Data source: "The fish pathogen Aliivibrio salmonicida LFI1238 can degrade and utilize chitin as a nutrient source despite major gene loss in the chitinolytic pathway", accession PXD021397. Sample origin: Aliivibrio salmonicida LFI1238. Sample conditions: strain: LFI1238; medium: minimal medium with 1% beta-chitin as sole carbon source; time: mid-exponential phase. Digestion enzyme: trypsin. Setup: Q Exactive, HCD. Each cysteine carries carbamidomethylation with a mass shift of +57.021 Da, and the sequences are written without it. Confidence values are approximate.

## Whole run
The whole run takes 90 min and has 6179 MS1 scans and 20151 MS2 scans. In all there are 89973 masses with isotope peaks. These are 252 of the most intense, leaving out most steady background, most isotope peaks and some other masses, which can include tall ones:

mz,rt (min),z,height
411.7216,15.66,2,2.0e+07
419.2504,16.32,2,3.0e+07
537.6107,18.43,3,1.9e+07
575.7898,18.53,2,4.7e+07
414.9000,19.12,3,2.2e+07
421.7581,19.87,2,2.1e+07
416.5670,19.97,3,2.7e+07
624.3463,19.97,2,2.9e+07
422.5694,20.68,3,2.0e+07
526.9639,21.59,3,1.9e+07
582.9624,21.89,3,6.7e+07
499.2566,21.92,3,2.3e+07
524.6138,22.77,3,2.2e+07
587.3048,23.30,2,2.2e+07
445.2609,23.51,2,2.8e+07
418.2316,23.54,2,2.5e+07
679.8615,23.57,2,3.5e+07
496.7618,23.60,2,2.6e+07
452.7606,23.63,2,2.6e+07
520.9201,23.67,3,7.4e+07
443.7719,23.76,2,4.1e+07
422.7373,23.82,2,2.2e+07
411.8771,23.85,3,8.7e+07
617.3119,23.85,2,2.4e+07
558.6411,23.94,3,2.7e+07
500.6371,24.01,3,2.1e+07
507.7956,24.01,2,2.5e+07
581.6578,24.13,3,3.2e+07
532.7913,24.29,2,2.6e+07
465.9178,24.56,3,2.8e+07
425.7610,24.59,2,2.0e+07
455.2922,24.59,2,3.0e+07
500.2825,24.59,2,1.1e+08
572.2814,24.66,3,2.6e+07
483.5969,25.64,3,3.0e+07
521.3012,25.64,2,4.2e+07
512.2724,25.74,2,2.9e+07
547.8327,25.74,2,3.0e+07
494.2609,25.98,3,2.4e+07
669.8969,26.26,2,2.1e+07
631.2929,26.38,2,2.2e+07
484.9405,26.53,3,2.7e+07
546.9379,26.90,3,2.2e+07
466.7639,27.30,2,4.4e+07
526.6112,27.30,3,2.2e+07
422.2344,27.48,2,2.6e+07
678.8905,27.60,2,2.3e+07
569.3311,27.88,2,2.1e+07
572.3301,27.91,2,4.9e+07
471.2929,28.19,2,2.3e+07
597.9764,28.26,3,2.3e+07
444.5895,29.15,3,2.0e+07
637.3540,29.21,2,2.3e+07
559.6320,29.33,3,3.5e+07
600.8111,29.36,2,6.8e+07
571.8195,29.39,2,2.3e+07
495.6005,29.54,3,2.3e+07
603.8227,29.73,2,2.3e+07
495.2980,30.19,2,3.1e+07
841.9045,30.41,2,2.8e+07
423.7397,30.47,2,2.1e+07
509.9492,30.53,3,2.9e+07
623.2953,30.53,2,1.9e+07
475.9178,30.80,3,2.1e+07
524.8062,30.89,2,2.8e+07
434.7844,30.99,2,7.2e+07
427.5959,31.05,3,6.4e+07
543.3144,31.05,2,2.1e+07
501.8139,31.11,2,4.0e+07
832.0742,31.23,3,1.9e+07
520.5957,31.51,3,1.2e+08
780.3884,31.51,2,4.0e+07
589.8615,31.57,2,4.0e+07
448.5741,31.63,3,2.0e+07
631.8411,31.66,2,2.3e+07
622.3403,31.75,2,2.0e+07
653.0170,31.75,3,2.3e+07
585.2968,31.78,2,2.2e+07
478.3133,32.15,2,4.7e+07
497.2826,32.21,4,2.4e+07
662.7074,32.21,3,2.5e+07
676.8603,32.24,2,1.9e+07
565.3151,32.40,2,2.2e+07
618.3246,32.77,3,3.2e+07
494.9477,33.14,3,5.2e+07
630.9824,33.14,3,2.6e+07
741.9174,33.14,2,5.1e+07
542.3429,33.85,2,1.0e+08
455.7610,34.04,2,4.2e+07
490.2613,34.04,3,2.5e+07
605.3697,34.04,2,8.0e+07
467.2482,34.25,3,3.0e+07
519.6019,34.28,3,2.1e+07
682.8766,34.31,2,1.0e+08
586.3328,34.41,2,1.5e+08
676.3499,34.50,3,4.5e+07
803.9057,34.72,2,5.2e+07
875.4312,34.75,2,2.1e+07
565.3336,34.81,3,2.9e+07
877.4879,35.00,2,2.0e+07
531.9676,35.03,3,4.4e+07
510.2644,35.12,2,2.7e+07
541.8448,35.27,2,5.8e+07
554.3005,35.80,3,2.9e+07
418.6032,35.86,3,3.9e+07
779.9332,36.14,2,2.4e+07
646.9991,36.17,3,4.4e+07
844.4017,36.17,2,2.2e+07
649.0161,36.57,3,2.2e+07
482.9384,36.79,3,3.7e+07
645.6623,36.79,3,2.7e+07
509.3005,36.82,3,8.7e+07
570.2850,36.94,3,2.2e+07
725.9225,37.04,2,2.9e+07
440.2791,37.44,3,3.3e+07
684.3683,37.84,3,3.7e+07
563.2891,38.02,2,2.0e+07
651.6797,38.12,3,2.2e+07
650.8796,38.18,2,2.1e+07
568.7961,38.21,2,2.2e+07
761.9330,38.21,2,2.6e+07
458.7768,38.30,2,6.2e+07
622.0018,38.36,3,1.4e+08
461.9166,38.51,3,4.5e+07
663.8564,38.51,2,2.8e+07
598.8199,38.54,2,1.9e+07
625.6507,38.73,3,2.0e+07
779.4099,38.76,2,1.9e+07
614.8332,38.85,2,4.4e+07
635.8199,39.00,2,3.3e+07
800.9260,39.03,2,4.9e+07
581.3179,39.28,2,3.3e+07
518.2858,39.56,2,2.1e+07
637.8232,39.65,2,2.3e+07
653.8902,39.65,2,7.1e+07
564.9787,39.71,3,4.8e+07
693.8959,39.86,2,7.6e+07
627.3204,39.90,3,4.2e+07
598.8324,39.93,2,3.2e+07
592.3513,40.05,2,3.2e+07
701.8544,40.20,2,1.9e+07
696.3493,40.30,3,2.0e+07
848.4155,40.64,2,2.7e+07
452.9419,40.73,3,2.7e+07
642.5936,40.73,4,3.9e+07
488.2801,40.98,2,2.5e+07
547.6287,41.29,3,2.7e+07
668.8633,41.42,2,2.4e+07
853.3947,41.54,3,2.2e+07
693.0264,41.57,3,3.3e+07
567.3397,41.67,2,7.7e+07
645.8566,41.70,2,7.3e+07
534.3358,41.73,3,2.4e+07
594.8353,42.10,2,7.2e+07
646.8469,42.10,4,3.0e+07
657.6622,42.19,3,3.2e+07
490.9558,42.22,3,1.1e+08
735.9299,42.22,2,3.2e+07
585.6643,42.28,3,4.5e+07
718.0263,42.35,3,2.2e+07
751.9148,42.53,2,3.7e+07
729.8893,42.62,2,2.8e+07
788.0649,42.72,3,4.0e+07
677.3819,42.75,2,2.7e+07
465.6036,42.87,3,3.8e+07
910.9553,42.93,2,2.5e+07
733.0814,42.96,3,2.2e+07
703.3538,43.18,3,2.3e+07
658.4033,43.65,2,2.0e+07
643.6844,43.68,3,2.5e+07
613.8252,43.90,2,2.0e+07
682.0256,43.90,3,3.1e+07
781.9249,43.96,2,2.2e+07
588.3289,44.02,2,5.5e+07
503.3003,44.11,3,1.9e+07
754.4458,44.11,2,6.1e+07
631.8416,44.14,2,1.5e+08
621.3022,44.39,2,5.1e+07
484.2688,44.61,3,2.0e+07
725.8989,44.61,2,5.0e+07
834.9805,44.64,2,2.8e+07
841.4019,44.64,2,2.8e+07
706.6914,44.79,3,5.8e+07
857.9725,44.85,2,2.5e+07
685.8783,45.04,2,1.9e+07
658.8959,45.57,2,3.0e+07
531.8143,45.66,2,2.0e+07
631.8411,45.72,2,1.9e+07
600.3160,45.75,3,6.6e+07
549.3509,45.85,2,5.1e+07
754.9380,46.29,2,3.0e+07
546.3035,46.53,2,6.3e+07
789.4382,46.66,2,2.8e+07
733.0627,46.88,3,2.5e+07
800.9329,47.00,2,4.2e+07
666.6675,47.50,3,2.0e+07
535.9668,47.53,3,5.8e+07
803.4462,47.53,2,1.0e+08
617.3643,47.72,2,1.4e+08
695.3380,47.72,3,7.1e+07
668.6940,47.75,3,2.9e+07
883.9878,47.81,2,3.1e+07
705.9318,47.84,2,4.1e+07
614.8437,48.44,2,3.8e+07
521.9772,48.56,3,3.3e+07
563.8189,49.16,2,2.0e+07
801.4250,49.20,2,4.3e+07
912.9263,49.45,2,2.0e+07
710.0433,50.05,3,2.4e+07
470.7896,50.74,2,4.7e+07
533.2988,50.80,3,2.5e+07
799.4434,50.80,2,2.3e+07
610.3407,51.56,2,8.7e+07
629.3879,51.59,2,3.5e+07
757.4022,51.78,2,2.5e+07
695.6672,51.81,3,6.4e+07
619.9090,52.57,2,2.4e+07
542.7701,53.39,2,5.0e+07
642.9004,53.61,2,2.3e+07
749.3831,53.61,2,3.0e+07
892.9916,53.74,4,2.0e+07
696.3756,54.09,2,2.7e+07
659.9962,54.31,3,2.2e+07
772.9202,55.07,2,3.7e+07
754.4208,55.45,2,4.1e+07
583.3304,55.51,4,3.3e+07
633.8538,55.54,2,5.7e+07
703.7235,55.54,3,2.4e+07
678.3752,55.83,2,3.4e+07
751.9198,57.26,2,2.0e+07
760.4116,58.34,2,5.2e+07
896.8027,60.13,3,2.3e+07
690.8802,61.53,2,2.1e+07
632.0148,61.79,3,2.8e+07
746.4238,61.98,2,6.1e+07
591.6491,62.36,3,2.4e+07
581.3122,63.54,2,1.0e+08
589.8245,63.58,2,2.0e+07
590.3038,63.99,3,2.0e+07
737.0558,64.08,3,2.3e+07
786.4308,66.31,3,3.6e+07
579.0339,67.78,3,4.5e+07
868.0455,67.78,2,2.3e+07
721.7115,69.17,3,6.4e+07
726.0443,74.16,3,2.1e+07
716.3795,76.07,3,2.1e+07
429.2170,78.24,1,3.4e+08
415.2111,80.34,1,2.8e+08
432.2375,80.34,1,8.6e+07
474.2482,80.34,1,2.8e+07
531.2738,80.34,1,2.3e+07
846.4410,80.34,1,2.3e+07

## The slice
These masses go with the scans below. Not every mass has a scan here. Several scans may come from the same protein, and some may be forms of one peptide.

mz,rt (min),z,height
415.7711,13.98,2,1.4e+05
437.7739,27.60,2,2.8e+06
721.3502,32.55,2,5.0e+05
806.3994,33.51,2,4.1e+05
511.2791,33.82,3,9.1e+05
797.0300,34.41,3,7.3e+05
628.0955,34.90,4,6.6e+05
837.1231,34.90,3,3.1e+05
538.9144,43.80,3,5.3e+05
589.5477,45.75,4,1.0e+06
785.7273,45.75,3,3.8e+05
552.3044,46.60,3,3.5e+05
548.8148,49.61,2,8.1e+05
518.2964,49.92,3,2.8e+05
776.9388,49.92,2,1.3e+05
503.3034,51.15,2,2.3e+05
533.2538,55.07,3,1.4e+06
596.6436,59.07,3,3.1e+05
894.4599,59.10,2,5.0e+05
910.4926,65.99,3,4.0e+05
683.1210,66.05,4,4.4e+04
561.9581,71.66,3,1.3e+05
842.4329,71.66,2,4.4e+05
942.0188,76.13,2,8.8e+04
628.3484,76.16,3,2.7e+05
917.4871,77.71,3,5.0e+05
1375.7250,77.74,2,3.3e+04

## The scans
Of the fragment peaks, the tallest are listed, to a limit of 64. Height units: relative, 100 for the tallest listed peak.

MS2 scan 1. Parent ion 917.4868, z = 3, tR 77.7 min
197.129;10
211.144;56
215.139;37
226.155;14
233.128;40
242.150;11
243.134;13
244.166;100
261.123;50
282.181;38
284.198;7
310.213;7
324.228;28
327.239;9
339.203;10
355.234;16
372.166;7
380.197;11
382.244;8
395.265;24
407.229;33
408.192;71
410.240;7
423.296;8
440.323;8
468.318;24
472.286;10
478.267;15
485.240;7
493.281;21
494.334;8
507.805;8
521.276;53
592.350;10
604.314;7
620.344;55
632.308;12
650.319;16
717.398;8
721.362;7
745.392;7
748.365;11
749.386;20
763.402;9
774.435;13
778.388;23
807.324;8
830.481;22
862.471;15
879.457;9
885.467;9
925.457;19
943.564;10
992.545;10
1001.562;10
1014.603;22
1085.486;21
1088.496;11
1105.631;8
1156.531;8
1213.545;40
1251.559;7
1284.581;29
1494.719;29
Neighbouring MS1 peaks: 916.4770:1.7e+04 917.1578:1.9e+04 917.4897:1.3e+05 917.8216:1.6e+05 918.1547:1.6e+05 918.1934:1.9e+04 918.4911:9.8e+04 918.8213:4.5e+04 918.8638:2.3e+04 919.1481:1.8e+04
Proposed sequence: EIPYFIVPILAPIAGACFGGWAYPK
Certainty: 99%
Not ruled out: none found
Assignments:
ion	m/z
a2	215.14
y2-H2O	226.16
internal IAG	242.15
b2	243.13
y2	244.17
internal LAP	282.18
internal IVP	310.21
internal PIL	324.23
internal PIAG	339.20
internal GGWA	372.17
internal PILA	395.27
y3	407.23
internal PYF	408.19
internal PIAGA	410.24
internal IVPI	423.30
y4	478.27
b4-H2O	485.24
internal IPYF	521.28
internal PYFIV	620.34
b5-H2O	632.31
b5	650.32
internal PYFIVP	717.40
y6	721.36
b6-H2O	745.39
b6	763.40
y7	778.39
b7	862.47
y8	925.46
y9	1085.49
y10	1156.53
y11	1213.55
y12	1284.58
y14	1494.72

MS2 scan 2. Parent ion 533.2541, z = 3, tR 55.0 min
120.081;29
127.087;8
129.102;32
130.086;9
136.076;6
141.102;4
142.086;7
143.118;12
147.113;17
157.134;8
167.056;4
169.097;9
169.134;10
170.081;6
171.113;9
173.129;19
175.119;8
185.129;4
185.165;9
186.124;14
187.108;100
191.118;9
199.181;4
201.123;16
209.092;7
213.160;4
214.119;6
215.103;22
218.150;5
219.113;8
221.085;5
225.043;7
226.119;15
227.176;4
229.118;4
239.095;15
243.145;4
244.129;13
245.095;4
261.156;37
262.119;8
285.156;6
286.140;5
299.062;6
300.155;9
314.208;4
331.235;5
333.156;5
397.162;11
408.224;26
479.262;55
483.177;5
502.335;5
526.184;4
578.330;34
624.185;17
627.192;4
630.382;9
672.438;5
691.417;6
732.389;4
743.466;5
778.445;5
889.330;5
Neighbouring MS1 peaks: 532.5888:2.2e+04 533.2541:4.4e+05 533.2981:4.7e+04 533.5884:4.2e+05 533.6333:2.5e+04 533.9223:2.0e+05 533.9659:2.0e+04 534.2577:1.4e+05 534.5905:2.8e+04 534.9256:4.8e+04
Proposed sequence: no confident match

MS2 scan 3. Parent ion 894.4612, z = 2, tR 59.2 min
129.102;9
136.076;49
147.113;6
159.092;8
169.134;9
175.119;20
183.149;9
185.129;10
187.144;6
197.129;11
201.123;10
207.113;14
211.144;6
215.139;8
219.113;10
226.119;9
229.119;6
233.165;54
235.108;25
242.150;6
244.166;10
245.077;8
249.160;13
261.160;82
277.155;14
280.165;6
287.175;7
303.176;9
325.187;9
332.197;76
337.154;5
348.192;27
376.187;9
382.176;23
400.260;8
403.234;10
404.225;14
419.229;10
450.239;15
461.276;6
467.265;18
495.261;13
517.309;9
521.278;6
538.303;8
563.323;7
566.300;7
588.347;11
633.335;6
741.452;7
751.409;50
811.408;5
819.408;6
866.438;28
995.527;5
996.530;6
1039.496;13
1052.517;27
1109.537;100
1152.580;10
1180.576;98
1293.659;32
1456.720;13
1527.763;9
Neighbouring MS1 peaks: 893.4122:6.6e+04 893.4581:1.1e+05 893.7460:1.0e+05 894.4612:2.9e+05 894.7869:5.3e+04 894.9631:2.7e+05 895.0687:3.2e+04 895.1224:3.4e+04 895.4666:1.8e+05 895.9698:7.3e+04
Proposed sequence: LFAYLAGWDYALTGAR
Certainty: 99%
Not ruled out: none found
Assignments:
ion	m/z
imm Y	136.08
imm W	159.09
y1	175.12
internal LA	185.13
internal LT-CO	187.14
internal LT-H2O	197.13
internal AY-CO	207.11
internal LT	215.14
internal FA	219.11
a2	233.17
internal AY	235.11
internal LAG	242.15
internal YL-CO	249.16
b2	261.16
internal YL	277.16
y3	303.18
b3	332.20
internal AYL	348.19
internal FAY	382.18
y4	404.23
internal AYLA	419.23
a4	467.27
b4	495.26
y5	517.31
y6	588.35
y7	751.41
y8	866.44
y9	1052.52
y10	1109.54
y11	1180.58
y12	1293.66
y13	1456.72
y14	1527.76

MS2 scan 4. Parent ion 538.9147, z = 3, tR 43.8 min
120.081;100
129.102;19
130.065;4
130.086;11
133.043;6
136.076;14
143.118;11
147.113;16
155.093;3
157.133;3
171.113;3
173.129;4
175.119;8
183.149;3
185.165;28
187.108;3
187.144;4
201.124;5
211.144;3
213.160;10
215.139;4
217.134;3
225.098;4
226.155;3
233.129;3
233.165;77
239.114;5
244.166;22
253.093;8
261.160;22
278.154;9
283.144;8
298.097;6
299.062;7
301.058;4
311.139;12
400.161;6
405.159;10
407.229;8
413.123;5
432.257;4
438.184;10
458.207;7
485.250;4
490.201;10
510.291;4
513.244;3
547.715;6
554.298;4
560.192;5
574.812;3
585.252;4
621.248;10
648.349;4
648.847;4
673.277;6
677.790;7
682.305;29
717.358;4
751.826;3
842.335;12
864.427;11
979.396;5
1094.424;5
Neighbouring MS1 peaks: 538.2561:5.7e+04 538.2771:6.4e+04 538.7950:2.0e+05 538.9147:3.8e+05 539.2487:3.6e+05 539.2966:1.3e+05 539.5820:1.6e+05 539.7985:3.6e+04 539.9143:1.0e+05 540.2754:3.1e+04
Proposed sequence: LFIFDHCPFCMK
Certainty: 99%
Not ruled out: none found
Assignments:
ion	m/z
imm F	120.08
y1-H2O	129.10
y1-NH3	130.09
imm C(cam)	133.04
y1	147.11
internal DH-CO	225.10
a2	233.17
internal DH	253.09
b2	261.16
y2	278.15
internal HC	298.10
internal FDH	400.16
internal CPF	405.16
internal DHC	413.12
y3	438.18
y7^2	490.20
internal IFDH	513.24
y8^2	547.72
internal FDHC	560.19
y4	585.25
y9^2	621.25
y10^2	677.79
y5	682.31
y6	842.34
y7	979.40
y8	1094.42
Apparently also in the isolation window: VLFYFYPK (2+), giving b2 213.16, y2 244.17, y3 407.23, y4 554.30, y5 717.36, y6 864.43

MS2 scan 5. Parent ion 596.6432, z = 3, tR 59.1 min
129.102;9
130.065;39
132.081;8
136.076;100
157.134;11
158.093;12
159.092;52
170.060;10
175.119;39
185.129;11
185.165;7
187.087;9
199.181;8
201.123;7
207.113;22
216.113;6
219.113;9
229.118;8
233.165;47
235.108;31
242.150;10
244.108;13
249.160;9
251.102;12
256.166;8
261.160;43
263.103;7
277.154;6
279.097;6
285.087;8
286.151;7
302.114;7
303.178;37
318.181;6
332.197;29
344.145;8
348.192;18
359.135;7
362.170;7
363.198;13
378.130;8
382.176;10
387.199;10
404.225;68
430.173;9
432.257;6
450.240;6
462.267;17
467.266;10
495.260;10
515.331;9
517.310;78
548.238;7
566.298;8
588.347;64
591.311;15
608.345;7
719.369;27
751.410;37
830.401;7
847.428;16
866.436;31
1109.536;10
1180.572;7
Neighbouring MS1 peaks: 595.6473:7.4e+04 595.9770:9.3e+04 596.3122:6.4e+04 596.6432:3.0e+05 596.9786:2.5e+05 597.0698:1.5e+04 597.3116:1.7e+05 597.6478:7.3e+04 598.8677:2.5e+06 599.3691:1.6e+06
The same neutral mass as scan 3, in a different charge state and at about the same time. Recurring here: that scan's y3, y4, y5, y6, y7, y8, y10 and y11.
Proposed sequence: LFAYLAGWDYALTGAR
Certainty: 99%
Not ruled out: none found
Assignments:
ion	m/z
imm Y	136.08
internal LA-CO	157.13
y1-NH3	158.09
imm W	159.09
y1	175.12
internal LA	185.13
internal AY-CO	207.11
internal GW-CO	216.11
internal FA	219.11
a2	233.17
internal AY	235.11
internal LAG	242.15
internal GW	244.11
internal YL-CO	249.16
internal DY-CO	251.10
b2	261.16
internal YL	277.15
internal DY	279.10
y3-NH3	286.15
internal WD	302.11
y3	303.18
b3	332.20
internal AYL	348.19
internal GWD	359.14
internal FAY	382.18
y4-NH3	387.20
y4	404.23
internal AGWD	430.17
a4	467.27
b4	495.26
y5	517.31
y6	588.35
b5	608.35
y7	751.41
y8	866.44
y10	1109.54
y11	1180.57

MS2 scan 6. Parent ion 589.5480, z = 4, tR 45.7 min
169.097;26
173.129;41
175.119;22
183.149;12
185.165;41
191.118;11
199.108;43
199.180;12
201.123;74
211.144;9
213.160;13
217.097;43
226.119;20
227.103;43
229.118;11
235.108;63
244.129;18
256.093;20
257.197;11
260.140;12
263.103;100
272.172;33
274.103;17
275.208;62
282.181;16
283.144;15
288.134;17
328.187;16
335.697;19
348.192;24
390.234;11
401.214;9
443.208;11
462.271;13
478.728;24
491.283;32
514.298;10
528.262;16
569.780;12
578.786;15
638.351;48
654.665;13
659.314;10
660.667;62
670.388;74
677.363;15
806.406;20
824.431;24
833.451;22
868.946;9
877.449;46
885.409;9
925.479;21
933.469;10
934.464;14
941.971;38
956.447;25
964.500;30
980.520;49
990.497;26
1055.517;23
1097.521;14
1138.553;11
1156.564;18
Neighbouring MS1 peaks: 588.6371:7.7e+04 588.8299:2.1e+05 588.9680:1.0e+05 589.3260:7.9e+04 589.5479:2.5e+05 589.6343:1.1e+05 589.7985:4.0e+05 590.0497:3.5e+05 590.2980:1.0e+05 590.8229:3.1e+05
Proposed sequence: FDLPEFERPEAVTWFTDKK
Certainty: 99%
Not ruled out: none found
Assignments:
ion	m/z
a2	235.11
y2-H2O	257.20
b2	263.10
y2	275.21
a3	348.19
y3	390.23
y4	491.28
y5	638.35
internal PEFER	659.31
y16^3	660.67
y6	824.43
y14^2	877.45
y7	925.48
y15^2	941.97
y16^2	990.50
Apparently also in the isolation window: GTDIPAIYQEYIEPR (3+), giving y1 175.12, y2 272.17, b3 274.10, y3 401.21, y4 514.30, y5 677.36, y6 806.41, y7 934.46, y8 1097.52

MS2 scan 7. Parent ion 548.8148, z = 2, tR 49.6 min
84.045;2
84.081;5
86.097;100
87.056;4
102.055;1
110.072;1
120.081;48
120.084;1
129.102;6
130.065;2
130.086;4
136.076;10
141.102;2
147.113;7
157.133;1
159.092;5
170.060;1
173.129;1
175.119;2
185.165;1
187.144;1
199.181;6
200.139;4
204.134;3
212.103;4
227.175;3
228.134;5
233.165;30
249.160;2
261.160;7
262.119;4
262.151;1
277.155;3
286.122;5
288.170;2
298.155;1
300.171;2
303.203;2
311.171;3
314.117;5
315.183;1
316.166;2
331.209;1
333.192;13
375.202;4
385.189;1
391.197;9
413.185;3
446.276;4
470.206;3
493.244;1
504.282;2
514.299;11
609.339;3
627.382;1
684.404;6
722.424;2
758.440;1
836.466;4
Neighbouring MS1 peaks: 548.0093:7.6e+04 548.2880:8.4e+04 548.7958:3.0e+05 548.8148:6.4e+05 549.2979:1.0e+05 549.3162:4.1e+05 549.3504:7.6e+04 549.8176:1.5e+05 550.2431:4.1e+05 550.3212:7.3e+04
Proposed sequence: LFNLYIWK
Certainty: 99%
Not ruled out: none found
Assignments:
ion	m/z
imm K-NH3	84.08
imm L/I	86.10
imm N	87.06
imm F	120.08
y1-H2O	129.10
y1-NH3	130.09
imm Y	136.08
y1	147.11
imm W	159.09
internal NL-CO	200.14
internal NL	228.13
a2	233.17
internal LY-CO	249.16
b2	261.16
internal FN	262.12
internal LY	277.16
internal IW	300.17
y2-H2O	315.18
y2-NH3	316.17
y2	333.19
b3	375.20
internal NLY	391.20
y3	446.28
internal NLYI	504.28
y4	609.34
y5	722.42
y6	836.47

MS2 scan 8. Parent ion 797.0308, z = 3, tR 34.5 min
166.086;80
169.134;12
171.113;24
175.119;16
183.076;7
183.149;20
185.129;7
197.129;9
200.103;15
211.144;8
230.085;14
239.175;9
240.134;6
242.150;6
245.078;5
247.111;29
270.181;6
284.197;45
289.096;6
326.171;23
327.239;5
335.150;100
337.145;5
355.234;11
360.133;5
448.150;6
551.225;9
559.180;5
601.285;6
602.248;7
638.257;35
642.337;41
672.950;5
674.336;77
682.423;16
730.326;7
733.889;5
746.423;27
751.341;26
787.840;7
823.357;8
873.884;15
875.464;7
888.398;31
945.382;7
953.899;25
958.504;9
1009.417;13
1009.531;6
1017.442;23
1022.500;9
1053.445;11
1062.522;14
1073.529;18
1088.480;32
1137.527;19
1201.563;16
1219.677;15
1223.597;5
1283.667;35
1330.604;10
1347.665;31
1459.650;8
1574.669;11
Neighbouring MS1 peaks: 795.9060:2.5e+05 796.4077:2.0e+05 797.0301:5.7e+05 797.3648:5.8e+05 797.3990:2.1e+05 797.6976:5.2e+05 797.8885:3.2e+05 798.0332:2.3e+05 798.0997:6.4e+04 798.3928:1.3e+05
Proposed sequence: GLIAQCTADEELAEHLSTDCR
Certainty: 99%
Not ruled out: none found
Assignments:
ion	m/z
b2	171.11
y1	175.12
internal IA	185.13
internal AQ	200.10
internal DE	245.08
b3	284.20
internal QC	289.10
a4	327.24
y2	335.15
b4	355.23
internal AQC	360.13
internal CTAD	448.15
y4	551.23
y10^2	601.29
y5	638.26
y12^2	730.33
y6	751.34
y13^2	787.84
y14^2	823.36
y15^2	873.88
y7	888.40
y16-NH3^2	945.38
y16^2	953.90
y17-NH3^2	1009.42
y8	1017.44
y18^2	1053.45
y9	1088.48
y10	1201.56
y11	1330.60
y12	1459.65
y13	1574.67

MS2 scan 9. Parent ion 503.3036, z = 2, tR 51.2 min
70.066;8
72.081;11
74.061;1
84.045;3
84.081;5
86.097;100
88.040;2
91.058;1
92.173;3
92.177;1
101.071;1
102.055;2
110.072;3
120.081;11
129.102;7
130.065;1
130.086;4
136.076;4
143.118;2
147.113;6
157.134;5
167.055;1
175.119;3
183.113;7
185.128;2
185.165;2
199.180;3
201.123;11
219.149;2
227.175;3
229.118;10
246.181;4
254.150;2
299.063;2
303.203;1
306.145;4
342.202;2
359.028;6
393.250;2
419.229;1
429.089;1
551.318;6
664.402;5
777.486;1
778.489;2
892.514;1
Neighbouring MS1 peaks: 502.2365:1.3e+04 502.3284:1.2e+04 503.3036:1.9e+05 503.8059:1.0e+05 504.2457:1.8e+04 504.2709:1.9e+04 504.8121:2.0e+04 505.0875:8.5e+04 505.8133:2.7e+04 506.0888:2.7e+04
Proposed sequence: LDILSAFVK
Certainty: 99%
Not ruled out: none found
Assignments:
ion	m/z
imm V	72.08
imm K-NH3	84.08
imm L/I	86.10
imm D	88.04
imm F	120.08
y1-H2O	129.10
y1-NH3	130.09
y1	147.11
internal IL-CO	199.18
a2	201.12
internal IL	227.18
b2	229.12
y2	246.18
internal SAF	306.15
b3	342.20
y3	393.25
internal LSAF	419.23
y5	551.32
y6	664.40
y7	777.49
y8	892.51

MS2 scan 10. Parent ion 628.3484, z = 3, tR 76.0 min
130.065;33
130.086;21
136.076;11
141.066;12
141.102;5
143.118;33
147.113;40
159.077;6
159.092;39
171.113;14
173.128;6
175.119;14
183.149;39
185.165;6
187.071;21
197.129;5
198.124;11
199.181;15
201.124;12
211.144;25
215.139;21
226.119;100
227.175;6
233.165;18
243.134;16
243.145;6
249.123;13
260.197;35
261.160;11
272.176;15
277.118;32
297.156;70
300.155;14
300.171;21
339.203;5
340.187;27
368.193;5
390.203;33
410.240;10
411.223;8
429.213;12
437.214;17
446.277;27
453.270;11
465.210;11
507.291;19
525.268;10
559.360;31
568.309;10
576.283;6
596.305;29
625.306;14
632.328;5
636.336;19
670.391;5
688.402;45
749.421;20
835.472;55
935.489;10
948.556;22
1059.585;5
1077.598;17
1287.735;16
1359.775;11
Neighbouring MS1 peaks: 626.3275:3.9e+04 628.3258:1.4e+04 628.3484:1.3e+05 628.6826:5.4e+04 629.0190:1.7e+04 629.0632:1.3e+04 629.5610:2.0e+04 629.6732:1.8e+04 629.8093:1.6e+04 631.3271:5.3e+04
Proposed sequence: ADLPQAPIELFELWLK
Certainty: 99%
Not ruled out: none found
Assignments:
ion	m/z
y1-NH3	130.09
y1	147.11
a2	159.08
imm W	159.09
b2	187.07
y2	260.20
internal PQA	297.16
b3	300.16
internal LPQ	339.20
internal PIE	340.19
internal ELF	390.20
internal LPQA	410.24
internal APIE	411.22
internal ELW	429.21
y3	446.28
internal PIEL	453.27
internal PQAPI	507.29
b5	525.27
y4	559.36
a6	568.31
internal FELW	576.28
b6	596.31
internal PQAPIE	636.34
y5-H2O	670.39
y5	688.40
y6	835.47
b9	935.49
y7	948.56
y8-H2O	1059.59
y8	1077.60
y10	1287.74

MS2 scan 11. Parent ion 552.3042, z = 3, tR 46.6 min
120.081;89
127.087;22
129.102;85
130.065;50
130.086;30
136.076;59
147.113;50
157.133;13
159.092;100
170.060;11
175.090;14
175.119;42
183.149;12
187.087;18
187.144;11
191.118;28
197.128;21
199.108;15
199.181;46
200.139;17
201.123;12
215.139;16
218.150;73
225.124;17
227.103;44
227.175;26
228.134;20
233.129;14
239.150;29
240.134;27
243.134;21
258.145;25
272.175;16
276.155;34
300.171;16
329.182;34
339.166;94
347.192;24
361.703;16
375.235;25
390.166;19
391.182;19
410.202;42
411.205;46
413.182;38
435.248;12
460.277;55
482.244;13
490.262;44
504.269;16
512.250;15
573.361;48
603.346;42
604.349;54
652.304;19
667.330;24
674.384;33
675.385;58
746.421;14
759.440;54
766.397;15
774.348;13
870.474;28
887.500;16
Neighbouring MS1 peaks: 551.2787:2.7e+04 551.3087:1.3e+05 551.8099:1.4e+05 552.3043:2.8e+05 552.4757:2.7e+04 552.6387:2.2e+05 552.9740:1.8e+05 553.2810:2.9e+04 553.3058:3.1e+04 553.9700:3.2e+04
Proposed sequence: QKPEWVQWLLEAK
Certainty: 99%
Not ruled out: none found
Assignments:
ion	m/z
b2-H2O^2	120.08
y1-H2O	129.10
y1-NH3	130.09
y1	147.11
imm W	159.09
y2-H2O	200.14
y2-NH3	201.12
y2	218.15
b4-H2O^2	233.13
b2-H2O	239.15
b2-NH3	240.13
y3-H2O	329.18
y3	347.19
internal PEW	413.18
y7-H2O^2	435.25
y4	460.28
internal PEWV	512.25
y5	573.36
b5-NH3	652.30
y6	759.44
y7-NH3	870.47
y7	887.50

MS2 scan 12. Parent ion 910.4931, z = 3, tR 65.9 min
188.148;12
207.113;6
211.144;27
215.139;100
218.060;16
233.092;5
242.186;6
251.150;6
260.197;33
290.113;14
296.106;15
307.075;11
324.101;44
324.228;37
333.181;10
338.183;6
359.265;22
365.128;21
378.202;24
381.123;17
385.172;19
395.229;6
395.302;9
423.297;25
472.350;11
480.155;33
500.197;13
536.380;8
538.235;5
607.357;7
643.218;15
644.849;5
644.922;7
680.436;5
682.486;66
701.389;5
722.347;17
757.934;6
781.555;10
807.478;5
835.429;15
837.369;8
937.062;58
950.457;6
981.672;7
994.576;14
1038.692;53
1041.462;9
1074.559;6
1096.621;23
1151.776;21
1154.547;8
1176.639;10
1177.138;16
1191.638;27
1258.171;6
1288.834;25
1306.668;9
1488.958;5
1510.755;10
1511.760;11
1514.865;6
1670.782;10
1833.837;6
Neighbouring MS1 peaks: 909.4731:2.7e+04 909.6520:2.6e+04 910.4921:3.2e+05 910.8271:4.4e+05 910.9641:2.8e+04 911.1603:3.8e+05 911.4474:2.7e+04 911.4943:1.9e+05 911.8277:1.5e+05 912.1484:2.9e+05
Proposed sequence: TLYCGFDPTADSLHIGSLVPLLVLK
Certainty: 99%
Not ruled out: none found
Assignments:
ion	m/z
internal PL	211.14
b2	215.14
internal CG	218.06
y2-H2O	242.19
internal LH	251.15
y2	260.20
internal YC-CO	296.11
internal YC	324.10
internal PLL	324.23
internal SLH	338.18
y3	359.27
internal CGF	365.13
b3	378.20
internal YCG	381.12
internal DPTA	385.17
internal LVPL	423.30
y4	472.35
internal CGFD	480.16
internal PLLVL	536.38
b4	538.24
y12^2	644.92
y6	682.49
y7	781.56
y18^2	937.06
y9	981.67
y19^2	994.58
y10	1038.69
y21^2	1096.62
y11	1151.78
y22^2	1176.64
y22^2 13C	1177.14
y23^2	1258.17
y12	1288.83
y14	1488.96

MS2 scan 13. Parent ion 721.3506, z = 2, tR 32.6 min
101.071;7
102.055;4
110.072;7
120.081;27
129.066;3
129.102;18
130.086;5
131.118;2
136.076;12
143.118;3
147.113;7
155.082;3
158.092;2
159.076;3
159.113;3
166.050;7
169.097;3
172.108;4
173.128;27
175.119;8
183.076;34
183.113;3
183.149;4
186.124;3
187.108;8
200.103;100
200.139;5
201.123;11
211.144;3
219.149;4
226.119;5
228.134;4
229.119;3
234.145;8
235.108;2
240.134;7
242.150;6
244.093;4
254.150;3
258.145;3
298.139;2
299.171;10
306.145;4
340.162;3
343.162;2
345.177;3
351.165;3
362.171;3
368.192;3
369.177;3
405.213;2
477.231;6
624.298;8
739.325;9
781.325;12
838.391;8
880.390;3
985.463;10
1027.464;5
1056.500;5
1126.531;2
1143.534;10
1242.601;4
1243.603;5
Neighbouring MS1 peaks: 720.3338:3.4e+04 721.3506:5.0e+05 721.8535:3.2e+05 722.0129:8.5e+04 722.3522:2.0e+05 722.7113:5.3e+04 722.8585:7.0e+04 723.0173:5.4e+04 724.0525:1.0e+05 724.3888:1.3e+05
Proposed sequence: AQVSAFVDFNESK
Certainty: 99%
Not ruled out: none found
Assignments:
ion	m/z
imm Q	101.07
imm E	102.06
imm F	120.08
y1-H2O	129.10
y1-NH3	130.09
y1	147.11
internal SA	159.08
internal VS-CO	159.11
internal VS-H2O	169.10
a2	172.11
b2-NH3	183.08
internal VS	187.11
b2	200.10
internal QV-CO	200.14
internal QV	228.13
y2	234.15
internal VSA-H2O	240.13
internal NE	244.09
internal VSA	258.15
b3	299.17
internal SAF	306.15
y3-H2O	345.18
internal FVD	362.17
b4-H2O	368.19
b4-NH3	369.18
internal VSAF	405.21
y4	477.23
y5	624.30
y6	739.33
y7	838.39
y8	985.46
y9	1056.50
y10	1143.53
y11	1242.60
y11 13C	1243.60

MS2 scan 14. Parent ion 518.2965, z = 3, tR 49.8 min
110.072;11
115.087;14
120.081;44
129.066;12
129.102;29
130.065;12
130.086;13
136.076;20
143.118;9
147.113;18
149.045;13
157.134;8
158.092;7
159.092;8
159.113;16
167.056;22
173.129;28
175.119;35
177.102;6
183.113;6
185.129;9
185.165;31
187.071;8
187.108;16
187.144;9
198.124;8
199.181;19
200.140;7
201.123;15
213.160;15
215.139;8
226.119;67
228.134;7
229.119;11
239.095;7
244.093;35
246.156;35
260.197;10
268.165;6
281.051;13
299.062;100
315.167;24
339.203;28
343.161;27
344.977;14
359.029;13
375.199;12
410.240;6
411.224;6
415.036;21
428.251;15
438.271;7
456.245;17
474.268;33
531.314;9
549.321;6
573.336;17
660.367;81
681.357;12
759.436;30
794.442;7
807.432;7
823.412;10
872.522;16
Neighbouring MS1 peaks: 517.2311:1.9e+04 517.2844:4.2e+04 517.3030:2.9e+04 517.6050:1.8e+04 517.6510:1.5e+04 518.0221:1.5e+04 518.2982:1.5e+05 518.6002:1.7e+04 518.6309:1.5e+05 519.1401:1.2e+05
Proposed sequence: AGDVIPQIVSVVEAR
Certainty: 99%
Not ruled out: none found
Assignments:
ion	m/z
b2	129.07
y1-NH3	158.09
y1	175.12
b3	244.09
y2	246.16
a4	315.17
internal IPQ	339.20
b4	343.16
y3	375.20
y8-NH3^2	428.25
internal VIPQ	438.27
b5	456.25
y4	474.27
y10^2	549.32
y5	573.34
y6	660.37
b7	681.36
y7	759.44
b8	794.44
y8	872.52

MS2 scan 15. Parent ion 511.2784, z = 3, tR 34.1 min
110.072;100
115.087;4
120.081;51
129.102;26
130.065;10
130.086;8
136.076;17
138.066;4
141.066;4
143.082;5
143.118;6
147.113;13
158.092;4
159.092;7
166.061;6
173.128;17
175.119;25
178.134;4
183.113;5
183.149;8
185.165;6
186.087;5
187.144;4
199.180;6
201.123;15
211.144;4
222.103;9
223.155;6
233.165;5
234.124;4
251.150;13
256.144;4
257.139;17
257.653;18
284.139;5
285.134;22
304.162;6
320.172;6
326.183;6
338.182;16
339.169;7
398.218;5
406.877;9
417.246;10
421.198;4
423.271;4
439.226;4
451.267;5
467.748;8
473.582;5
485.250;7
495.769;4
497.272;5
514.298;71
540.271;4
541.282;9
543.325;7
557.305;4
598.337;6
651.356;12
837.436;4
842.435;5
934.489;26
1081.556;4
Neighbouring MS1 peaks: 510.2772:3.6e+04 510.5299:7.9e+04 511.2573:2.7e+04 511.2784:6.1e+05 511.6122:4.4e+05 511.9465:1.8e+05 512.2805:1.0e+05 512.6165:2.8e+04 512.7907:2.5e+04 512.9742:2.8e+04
Proposed sequence: ISLHFPWHPLER
Certainty: 95%
Not ruled out: none found
Assignments:
ion	m/z
imm H	110.07
imm F	120.08
y1-NH3	158.09
imm W	159.09
a2	173.13
y1	175.12
b2-H2O	183.11
internal PL-CO	183.15
b2	201.12
internal PL	211.14
internal LH-CO	223.16
internal LH	251.15
internal PW-CO	256.14
internal HF-CO	257.14
y4^2	257.65
internal PW	284.14
internal HF	285.13
y2	304.16
internal SLH-H2O	320.17
y5^2	326.18
internal SLH	338.18
internal LHF	398.22
y9^3	406.88
y3	417.25
internal PWH	421.20
a4	423.27
b4	451.27
y7^2	467.75
y11^3	473.58
internal SLHF	485.25
y4-NH3	497.27
y4	514.30
y8^2	541.28
b5	598.34
y5	651.36
y6	837.44
y7	934.49
y8	1081.56

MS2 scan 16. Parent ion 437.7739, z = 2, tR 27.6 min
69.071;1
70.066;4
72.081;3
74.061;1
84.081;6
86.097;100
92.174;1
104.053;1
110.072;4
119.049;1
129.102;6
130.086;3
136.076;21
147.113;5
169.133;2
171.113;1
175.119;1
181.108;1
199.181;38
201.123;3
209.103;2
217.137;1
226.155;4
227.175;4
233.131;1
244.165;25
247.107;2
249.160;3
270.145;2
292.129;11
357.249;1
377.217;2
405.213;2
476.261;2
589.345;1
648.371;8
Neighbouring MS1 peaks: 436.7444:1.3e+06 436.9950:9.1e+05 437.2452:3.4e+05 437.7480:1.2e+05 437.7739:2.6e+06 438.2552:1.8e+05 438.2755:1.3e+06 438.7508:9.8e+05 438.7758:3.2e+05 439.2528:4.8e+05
Proposed sequence: LIGAYLPK
Certainty: 98%
Not ruled out: none found
Assignments:
ion	m/z
imm P	70.07
imm K-NH3	84.08
imm L/I	86.10
y1-H2O	129.10
y1-NH3	130.09
imm Y	136.08
y1	147.11
internal IG	171.11
a2	199.18
y2-H2O	226.16
b2	227.18
y2	244.17
internal GAY	292.13
y3	357.25
internal IGAY	405.21
y6	648.37

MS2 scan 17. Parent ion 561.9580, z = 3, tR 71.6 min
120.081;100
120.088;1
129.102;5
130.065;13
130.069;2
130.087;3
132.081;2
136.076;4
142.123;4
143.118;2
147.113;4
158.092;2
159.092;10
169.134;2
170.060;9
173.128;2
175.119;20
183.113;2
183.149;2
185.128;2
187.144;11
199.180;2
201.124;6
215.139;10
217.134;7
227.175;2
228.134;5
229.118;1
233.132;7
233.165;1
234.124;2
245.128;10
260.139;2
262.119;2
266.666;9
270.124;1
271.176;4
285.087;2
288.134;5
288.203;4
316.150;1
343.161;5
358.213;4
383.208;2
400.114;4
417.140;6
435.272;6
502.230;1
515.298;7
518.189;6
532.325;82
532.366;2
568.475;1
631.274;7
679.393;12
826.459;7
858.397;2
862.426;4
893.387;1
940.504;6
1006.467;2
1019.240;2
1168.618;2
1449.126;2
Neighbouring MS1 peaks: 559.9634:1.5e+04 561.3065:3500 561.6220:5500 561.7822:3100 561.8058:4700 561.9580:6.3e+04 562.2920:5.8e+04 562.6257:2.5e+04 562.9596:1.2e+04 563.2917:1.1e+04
Proposed sequence: ITWDDINFFPFLR
Certainty: 99%
Not ruled out: none found
Assignments:
ion	m/z
imm F	120.08
y1-NH3	158.09
imm W	159.09
y1	175.12
a2	187.14
internal DI-CO	201.12
b2	215.14
internal FP-CO	217.13
internal IN	228.13
internal DI	229.12
internal NF-CO	234.12
internal FP	245.13
internal TW-CO	260.14
internal NF	262.12
y4^2	266.67
internal TW-H2O	270.12
y2-NH3	271.18
internal TW	288.13
y2	288.20
internal DIN	343.16
internal PFL	358.21
b3-H2O	383.21
internal WDD	417.14
y3	435.27
y4-NH3	515.30
internal TWDD	518.19
y4	532.33
b5	631.27
y5	679.39
y6	826.46
b7	858.40
y7	940.50
y9	1168.62

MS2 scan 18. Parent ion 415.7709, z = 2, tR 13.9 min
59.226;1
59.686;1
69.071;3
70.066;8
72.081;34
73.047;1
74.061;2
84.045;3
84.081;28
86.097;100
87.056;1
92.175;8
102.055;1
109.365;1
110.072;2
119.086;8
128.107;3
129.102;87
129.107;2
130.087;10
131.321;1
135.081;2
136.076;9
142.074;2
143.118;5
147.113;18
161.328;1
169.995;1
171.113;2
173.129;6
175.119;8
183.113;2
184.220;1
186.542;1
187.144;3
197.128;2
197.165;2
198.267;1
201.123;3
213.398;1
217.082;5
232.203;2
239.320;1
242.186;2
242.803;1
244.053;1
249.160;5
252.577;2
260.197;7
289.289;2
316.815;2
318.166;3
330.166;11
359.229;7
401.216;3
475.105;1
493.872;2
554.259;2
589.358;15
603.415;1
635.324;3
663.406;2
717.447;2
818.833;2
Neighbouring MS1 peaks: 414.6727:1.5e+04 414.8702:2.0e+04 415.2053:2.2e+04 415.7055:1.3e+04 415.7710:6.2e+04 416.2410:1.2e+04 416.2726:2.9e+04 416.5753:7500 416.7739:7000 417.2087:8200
Proposed sequence: LKSELIK
Certainty: 55%
Not ruled out: anything else 45%
Assignments:
ion	m/z
imm E-H2O	84.05
imm K-NH3	84.08
imm L/I	86.10
imm E	102.06
y1-H2O	129.10
y1-NH3	130.09
y1	147.11
b2	242.19
y2	260.20
internal SEL	330.17
y6^2	359.23
y5	589.36
y6	717.45

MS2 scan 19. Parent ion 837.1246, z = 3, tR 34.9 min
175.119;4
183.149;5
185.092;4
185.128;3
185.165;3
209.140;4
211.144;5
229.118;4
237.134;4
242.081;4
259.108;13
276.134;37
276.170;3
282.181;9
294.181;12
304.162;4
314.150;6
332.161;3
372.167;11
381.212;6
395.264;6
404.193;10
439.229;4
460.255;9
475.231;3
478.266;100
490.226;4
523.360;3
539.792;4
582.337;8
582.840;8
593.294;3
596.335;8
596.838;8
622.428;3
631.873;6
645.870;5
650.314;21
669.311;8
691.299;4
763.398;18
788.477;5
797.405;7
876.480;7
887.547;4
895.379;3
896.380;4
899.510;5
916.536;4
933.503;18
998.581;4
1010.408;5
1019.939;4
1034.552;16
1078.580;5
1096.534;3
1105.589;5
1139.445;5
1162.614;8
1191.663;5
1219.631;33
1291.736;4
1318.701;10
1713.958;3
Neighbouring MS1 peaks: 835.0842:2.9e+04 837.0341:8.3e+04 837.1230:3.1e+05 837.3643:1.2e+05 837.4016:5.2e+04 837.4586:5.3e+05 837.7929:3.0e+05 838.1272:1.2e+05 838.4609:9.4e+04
Proposed sequence: FQQAGHKPLALVGGATGLIGDPSFK
Certainty: 99%
Not ruled out: none found
Assignments:
ion	m/z
internal PL-CO	183.15
internal PS	185.09
internal LA	185.13
internal PL	211.14
b2-NH3	259.11
b2	276.13
y2-H2O	276.17
internal PLA	282.18
y2	294.18
internal PSF-H2O	314.15
internal PSF	332.16
y3	381.21
internal PLAL	395.26
b3	404.19
y4-H2O	460.26
b4	475.23
y4	478.27
b10^2	539.79
y5	593.29
b11^2	596.34
b11^2 13C	596.84
b12^2	645.87
y6	650.31
b6	669.31
y7	763.40
b7	797.41
y8	876.48
y9	933.50
y10	1034.55
b10	1078.58
y11	1105.59
y12	1162.61
b11	1191.66
y13	1219.63
y14	1318.70

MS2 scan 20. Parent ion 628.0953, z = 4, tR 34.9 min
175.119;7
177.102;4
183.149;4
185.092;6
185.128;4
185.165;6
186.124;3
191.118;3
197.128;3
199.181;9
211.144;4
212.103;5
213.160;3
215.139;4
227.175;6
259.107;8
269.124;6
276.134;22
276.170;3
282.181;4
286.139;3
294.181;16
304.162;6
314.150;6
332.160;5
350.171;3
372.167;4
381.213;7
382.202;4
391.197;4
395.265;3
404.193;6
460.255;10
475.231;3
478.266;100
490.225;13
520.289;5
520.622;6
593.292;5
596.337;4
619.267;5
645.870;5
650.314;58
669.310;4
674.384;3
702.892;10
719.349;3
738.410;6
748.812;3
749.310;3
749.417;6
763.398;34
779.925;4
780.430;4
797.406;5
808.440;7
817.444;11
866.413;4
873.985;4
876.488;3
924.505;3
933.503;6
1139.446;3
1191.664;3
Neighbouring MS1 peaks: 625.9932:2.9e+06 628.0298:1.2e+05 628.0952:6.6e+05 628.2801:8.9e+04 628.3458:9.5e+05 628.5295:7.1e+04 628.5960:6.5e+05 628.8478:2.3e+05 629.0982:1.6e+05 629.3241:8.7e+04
The same neutral mass as scan 19, in a different charge state and at about the same time. The peaks in common include scan 19's y2, y3, y4, y5, y6, y7, y8 and y9.
Proposed sequence: FQQAGHKPLALVGGATGLIGDPSFK
Certainty: 99%
Not ruled out: none found
Assignments:
ion	m/z
internal PL-CO	183.15
internal PS	185.09
internal LA	185.13
internal LV-CO	185.17
internal LI-CO	199.18
internal PL	211.14
internal LV	213.16
internal LI	227.18
b2-NH3	259.11
b2	276.13
y2-H2O	276.17
internal PLA	282.18
internal IGD	286.14
y2	294.18
internal PSF-H2O	314.15
internal PSF	332.16
y3	381.21
y7^2	382.20
internal PLAL	395.27
b3	404.19
y4-H2O	460.26
b4	475.23
y4	478.27
y5	593.29
b11^2	596.34
b12^2	645.87
y6	650.31
b6	669.31
b13^2	674.38
b14^2	702.89
b15^2	738.41
y7	763.40
b16-H2O^2	779.93
b16-H2O^2 13C	780.43
b7	797.41
b17-H2O^2	808.44
b17^2	817.44
b18^2	873.99
y8	876.49
y9	933.50
b11	1191.66

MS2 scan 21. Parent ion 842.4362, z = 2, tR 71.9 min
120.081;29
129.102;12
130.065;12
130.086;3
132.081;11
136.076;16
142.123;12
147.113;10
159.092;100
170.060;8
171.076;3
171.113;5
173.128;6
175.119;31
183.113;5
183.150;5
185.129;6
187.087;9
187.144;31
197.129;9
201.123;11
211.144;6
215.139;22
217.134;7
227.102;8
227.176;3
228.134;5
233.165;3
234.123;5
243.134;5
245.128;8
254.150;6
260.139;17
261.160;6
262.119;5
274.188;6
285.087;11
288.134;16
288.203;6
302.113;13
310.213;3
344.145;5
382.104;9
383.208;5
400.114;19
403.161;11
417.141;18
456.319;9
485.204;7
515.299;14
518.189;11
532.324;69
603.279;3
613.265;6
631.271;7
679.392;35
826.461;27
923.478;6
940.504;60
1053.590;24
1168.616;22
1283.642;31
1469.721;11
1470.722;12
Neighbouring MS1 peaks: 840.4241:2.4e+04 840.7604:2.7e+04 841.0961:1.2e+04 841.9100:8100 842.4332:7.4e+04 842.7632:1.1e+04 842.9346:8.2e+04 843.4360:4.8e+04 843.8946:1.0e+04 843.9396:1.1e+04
Same neutral mass as scan 17, in a different charge state and at about the same time. Shared peaks include that scan's b5, y1, y2, y4, y5, y6, y7 and y9.
Proposed sequence: ITWDDINFFPFLR
Certainty: 90%
Not ruled out: none found
Assignments:
ion	m/z
imm F	120.08
imm W	159.09
y1	175.12
a2	187.14
b2-H2O	197.13
b2	215.14
internal FP-CO	217.13
internal IN	228.13
internal FL-CO	233.17
internal NF-CO	234.12
internal FP	245.13
internal TW-CO	260.14
internal FL	261.16
internal NF	262.12
internal TW	288.13
y2	288.20
internal WD	302.11
internal DDI	344.15
b3-H2O	383.21
internal TWD	403.16
internal WDD	417.14
y4-NH3	515.30
internal TWDD	518.19
y4	532.32
a5	603.28
b5-H2O	613.27
b5	631.27
y5	679.39
y6	826.46
y7-NH3	923.48
y7	940.50
y8	1053.59
y9	1168.62
y10	1283.64
y11	1469.72
y11 13C	1470.72

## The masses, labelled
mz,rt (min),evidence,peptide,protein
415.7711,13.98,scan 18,LKSELIK (uncertain),-
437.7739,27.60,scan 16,LIGAYLPK,glpF
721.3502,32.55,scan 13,AQVSAFVDFNESK,tyrS
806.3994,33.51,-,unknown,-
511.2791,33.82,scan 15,ISLHFPWHPLER,pdxH
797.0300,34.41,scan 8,GLIAQCTADEELAEHLSTDCR,tyrS
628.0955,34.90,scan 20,FQQAGHKPLALVGGATGLIGDPSFK,tyrS
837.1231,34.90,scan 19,FQQAGHKPLALVGGATGLIGDPSFK,tyrS
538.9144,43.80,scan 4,LFIFDHCPFCMK,grxB
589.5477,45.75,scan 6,FDLPEFERPEAVTWFTDKK,grxB
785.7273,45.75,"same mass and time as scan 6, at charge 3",FDLPEFERPEAVTWFTDKK,grxB
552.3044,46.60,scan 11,QKPEWVQWLLEAK,truA
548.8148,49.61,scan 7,LFNLYIWK,tyrS
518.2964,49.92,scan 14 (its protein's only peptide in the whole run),AGDVIPQIVSVVEAR,ligA (rests on one peptide)
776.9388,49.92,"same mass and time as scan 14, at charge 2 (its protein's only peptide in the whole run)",AGDVIPQIVSVVEAR,ligA (rests on one peptide)
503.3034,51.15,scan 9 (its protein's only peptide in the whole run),LDILSAFVK,Uncharacterized protein (B6ENX3) (rests on one peptide)
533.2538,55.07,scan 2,unknown,-
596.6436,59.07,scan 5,LFAYLAGWDYALTGAR,glpF
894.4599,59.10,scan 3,LFAYLAGWDYALTGAR,glpF
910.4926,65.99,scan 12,TLYCGFDPTADSLHIGSLVPLLVLK,tyrS
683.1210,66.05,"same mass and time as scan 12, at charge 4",TLYCGFDPTADSLHIGSLVPLLVLK,tyrS
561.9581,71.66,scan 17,ITWDDINFFPFLR,grxB
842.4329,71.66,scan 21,ITWDDINFFPFLR,grxB
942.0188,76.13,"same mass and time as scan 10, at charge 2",ADLPQAPIELFELWLK,pdxH
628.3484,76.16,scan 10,ADLPQAPIELFELWLK,pdxH
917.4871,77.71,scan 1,EIPYFIVPILAPIAGACFGGWAYPK,glpF
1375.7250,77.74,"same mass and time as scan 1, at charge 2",EIPYFIVPILAPIAGACFGGWAYPK,glpF

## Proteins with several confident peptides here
- Scans 1, 3, 5 and 16: 3 peptides of Glycerol uptake facilitator protein (glpF, B6ER08). These scans cover residues 214-262 of its 284 residues.
- Scans 4, 6, 17 and 21: 3 peptides of Glutaredoxin 2 (grxB, B6EH64). These scans cover residues 3-14, 109-127 and 169-181 of its 216 residues.
- Scans 7, 8, 12, 13, 19 and 20: 5 peptides of Tyrosine--tRNA ligase (tyrS, B6EHW3). These scans cover residues 15-60, 62-86, 107-119 and 419-426 of its 426 residues.
- Scans 10 and 15: 2 peptides of Pyridoxine/pyridoxamine 5'-phosphate oxidase (pdxH, B6EQ13). These scans cover residues 18-33 and 92-103 of its 211 residues.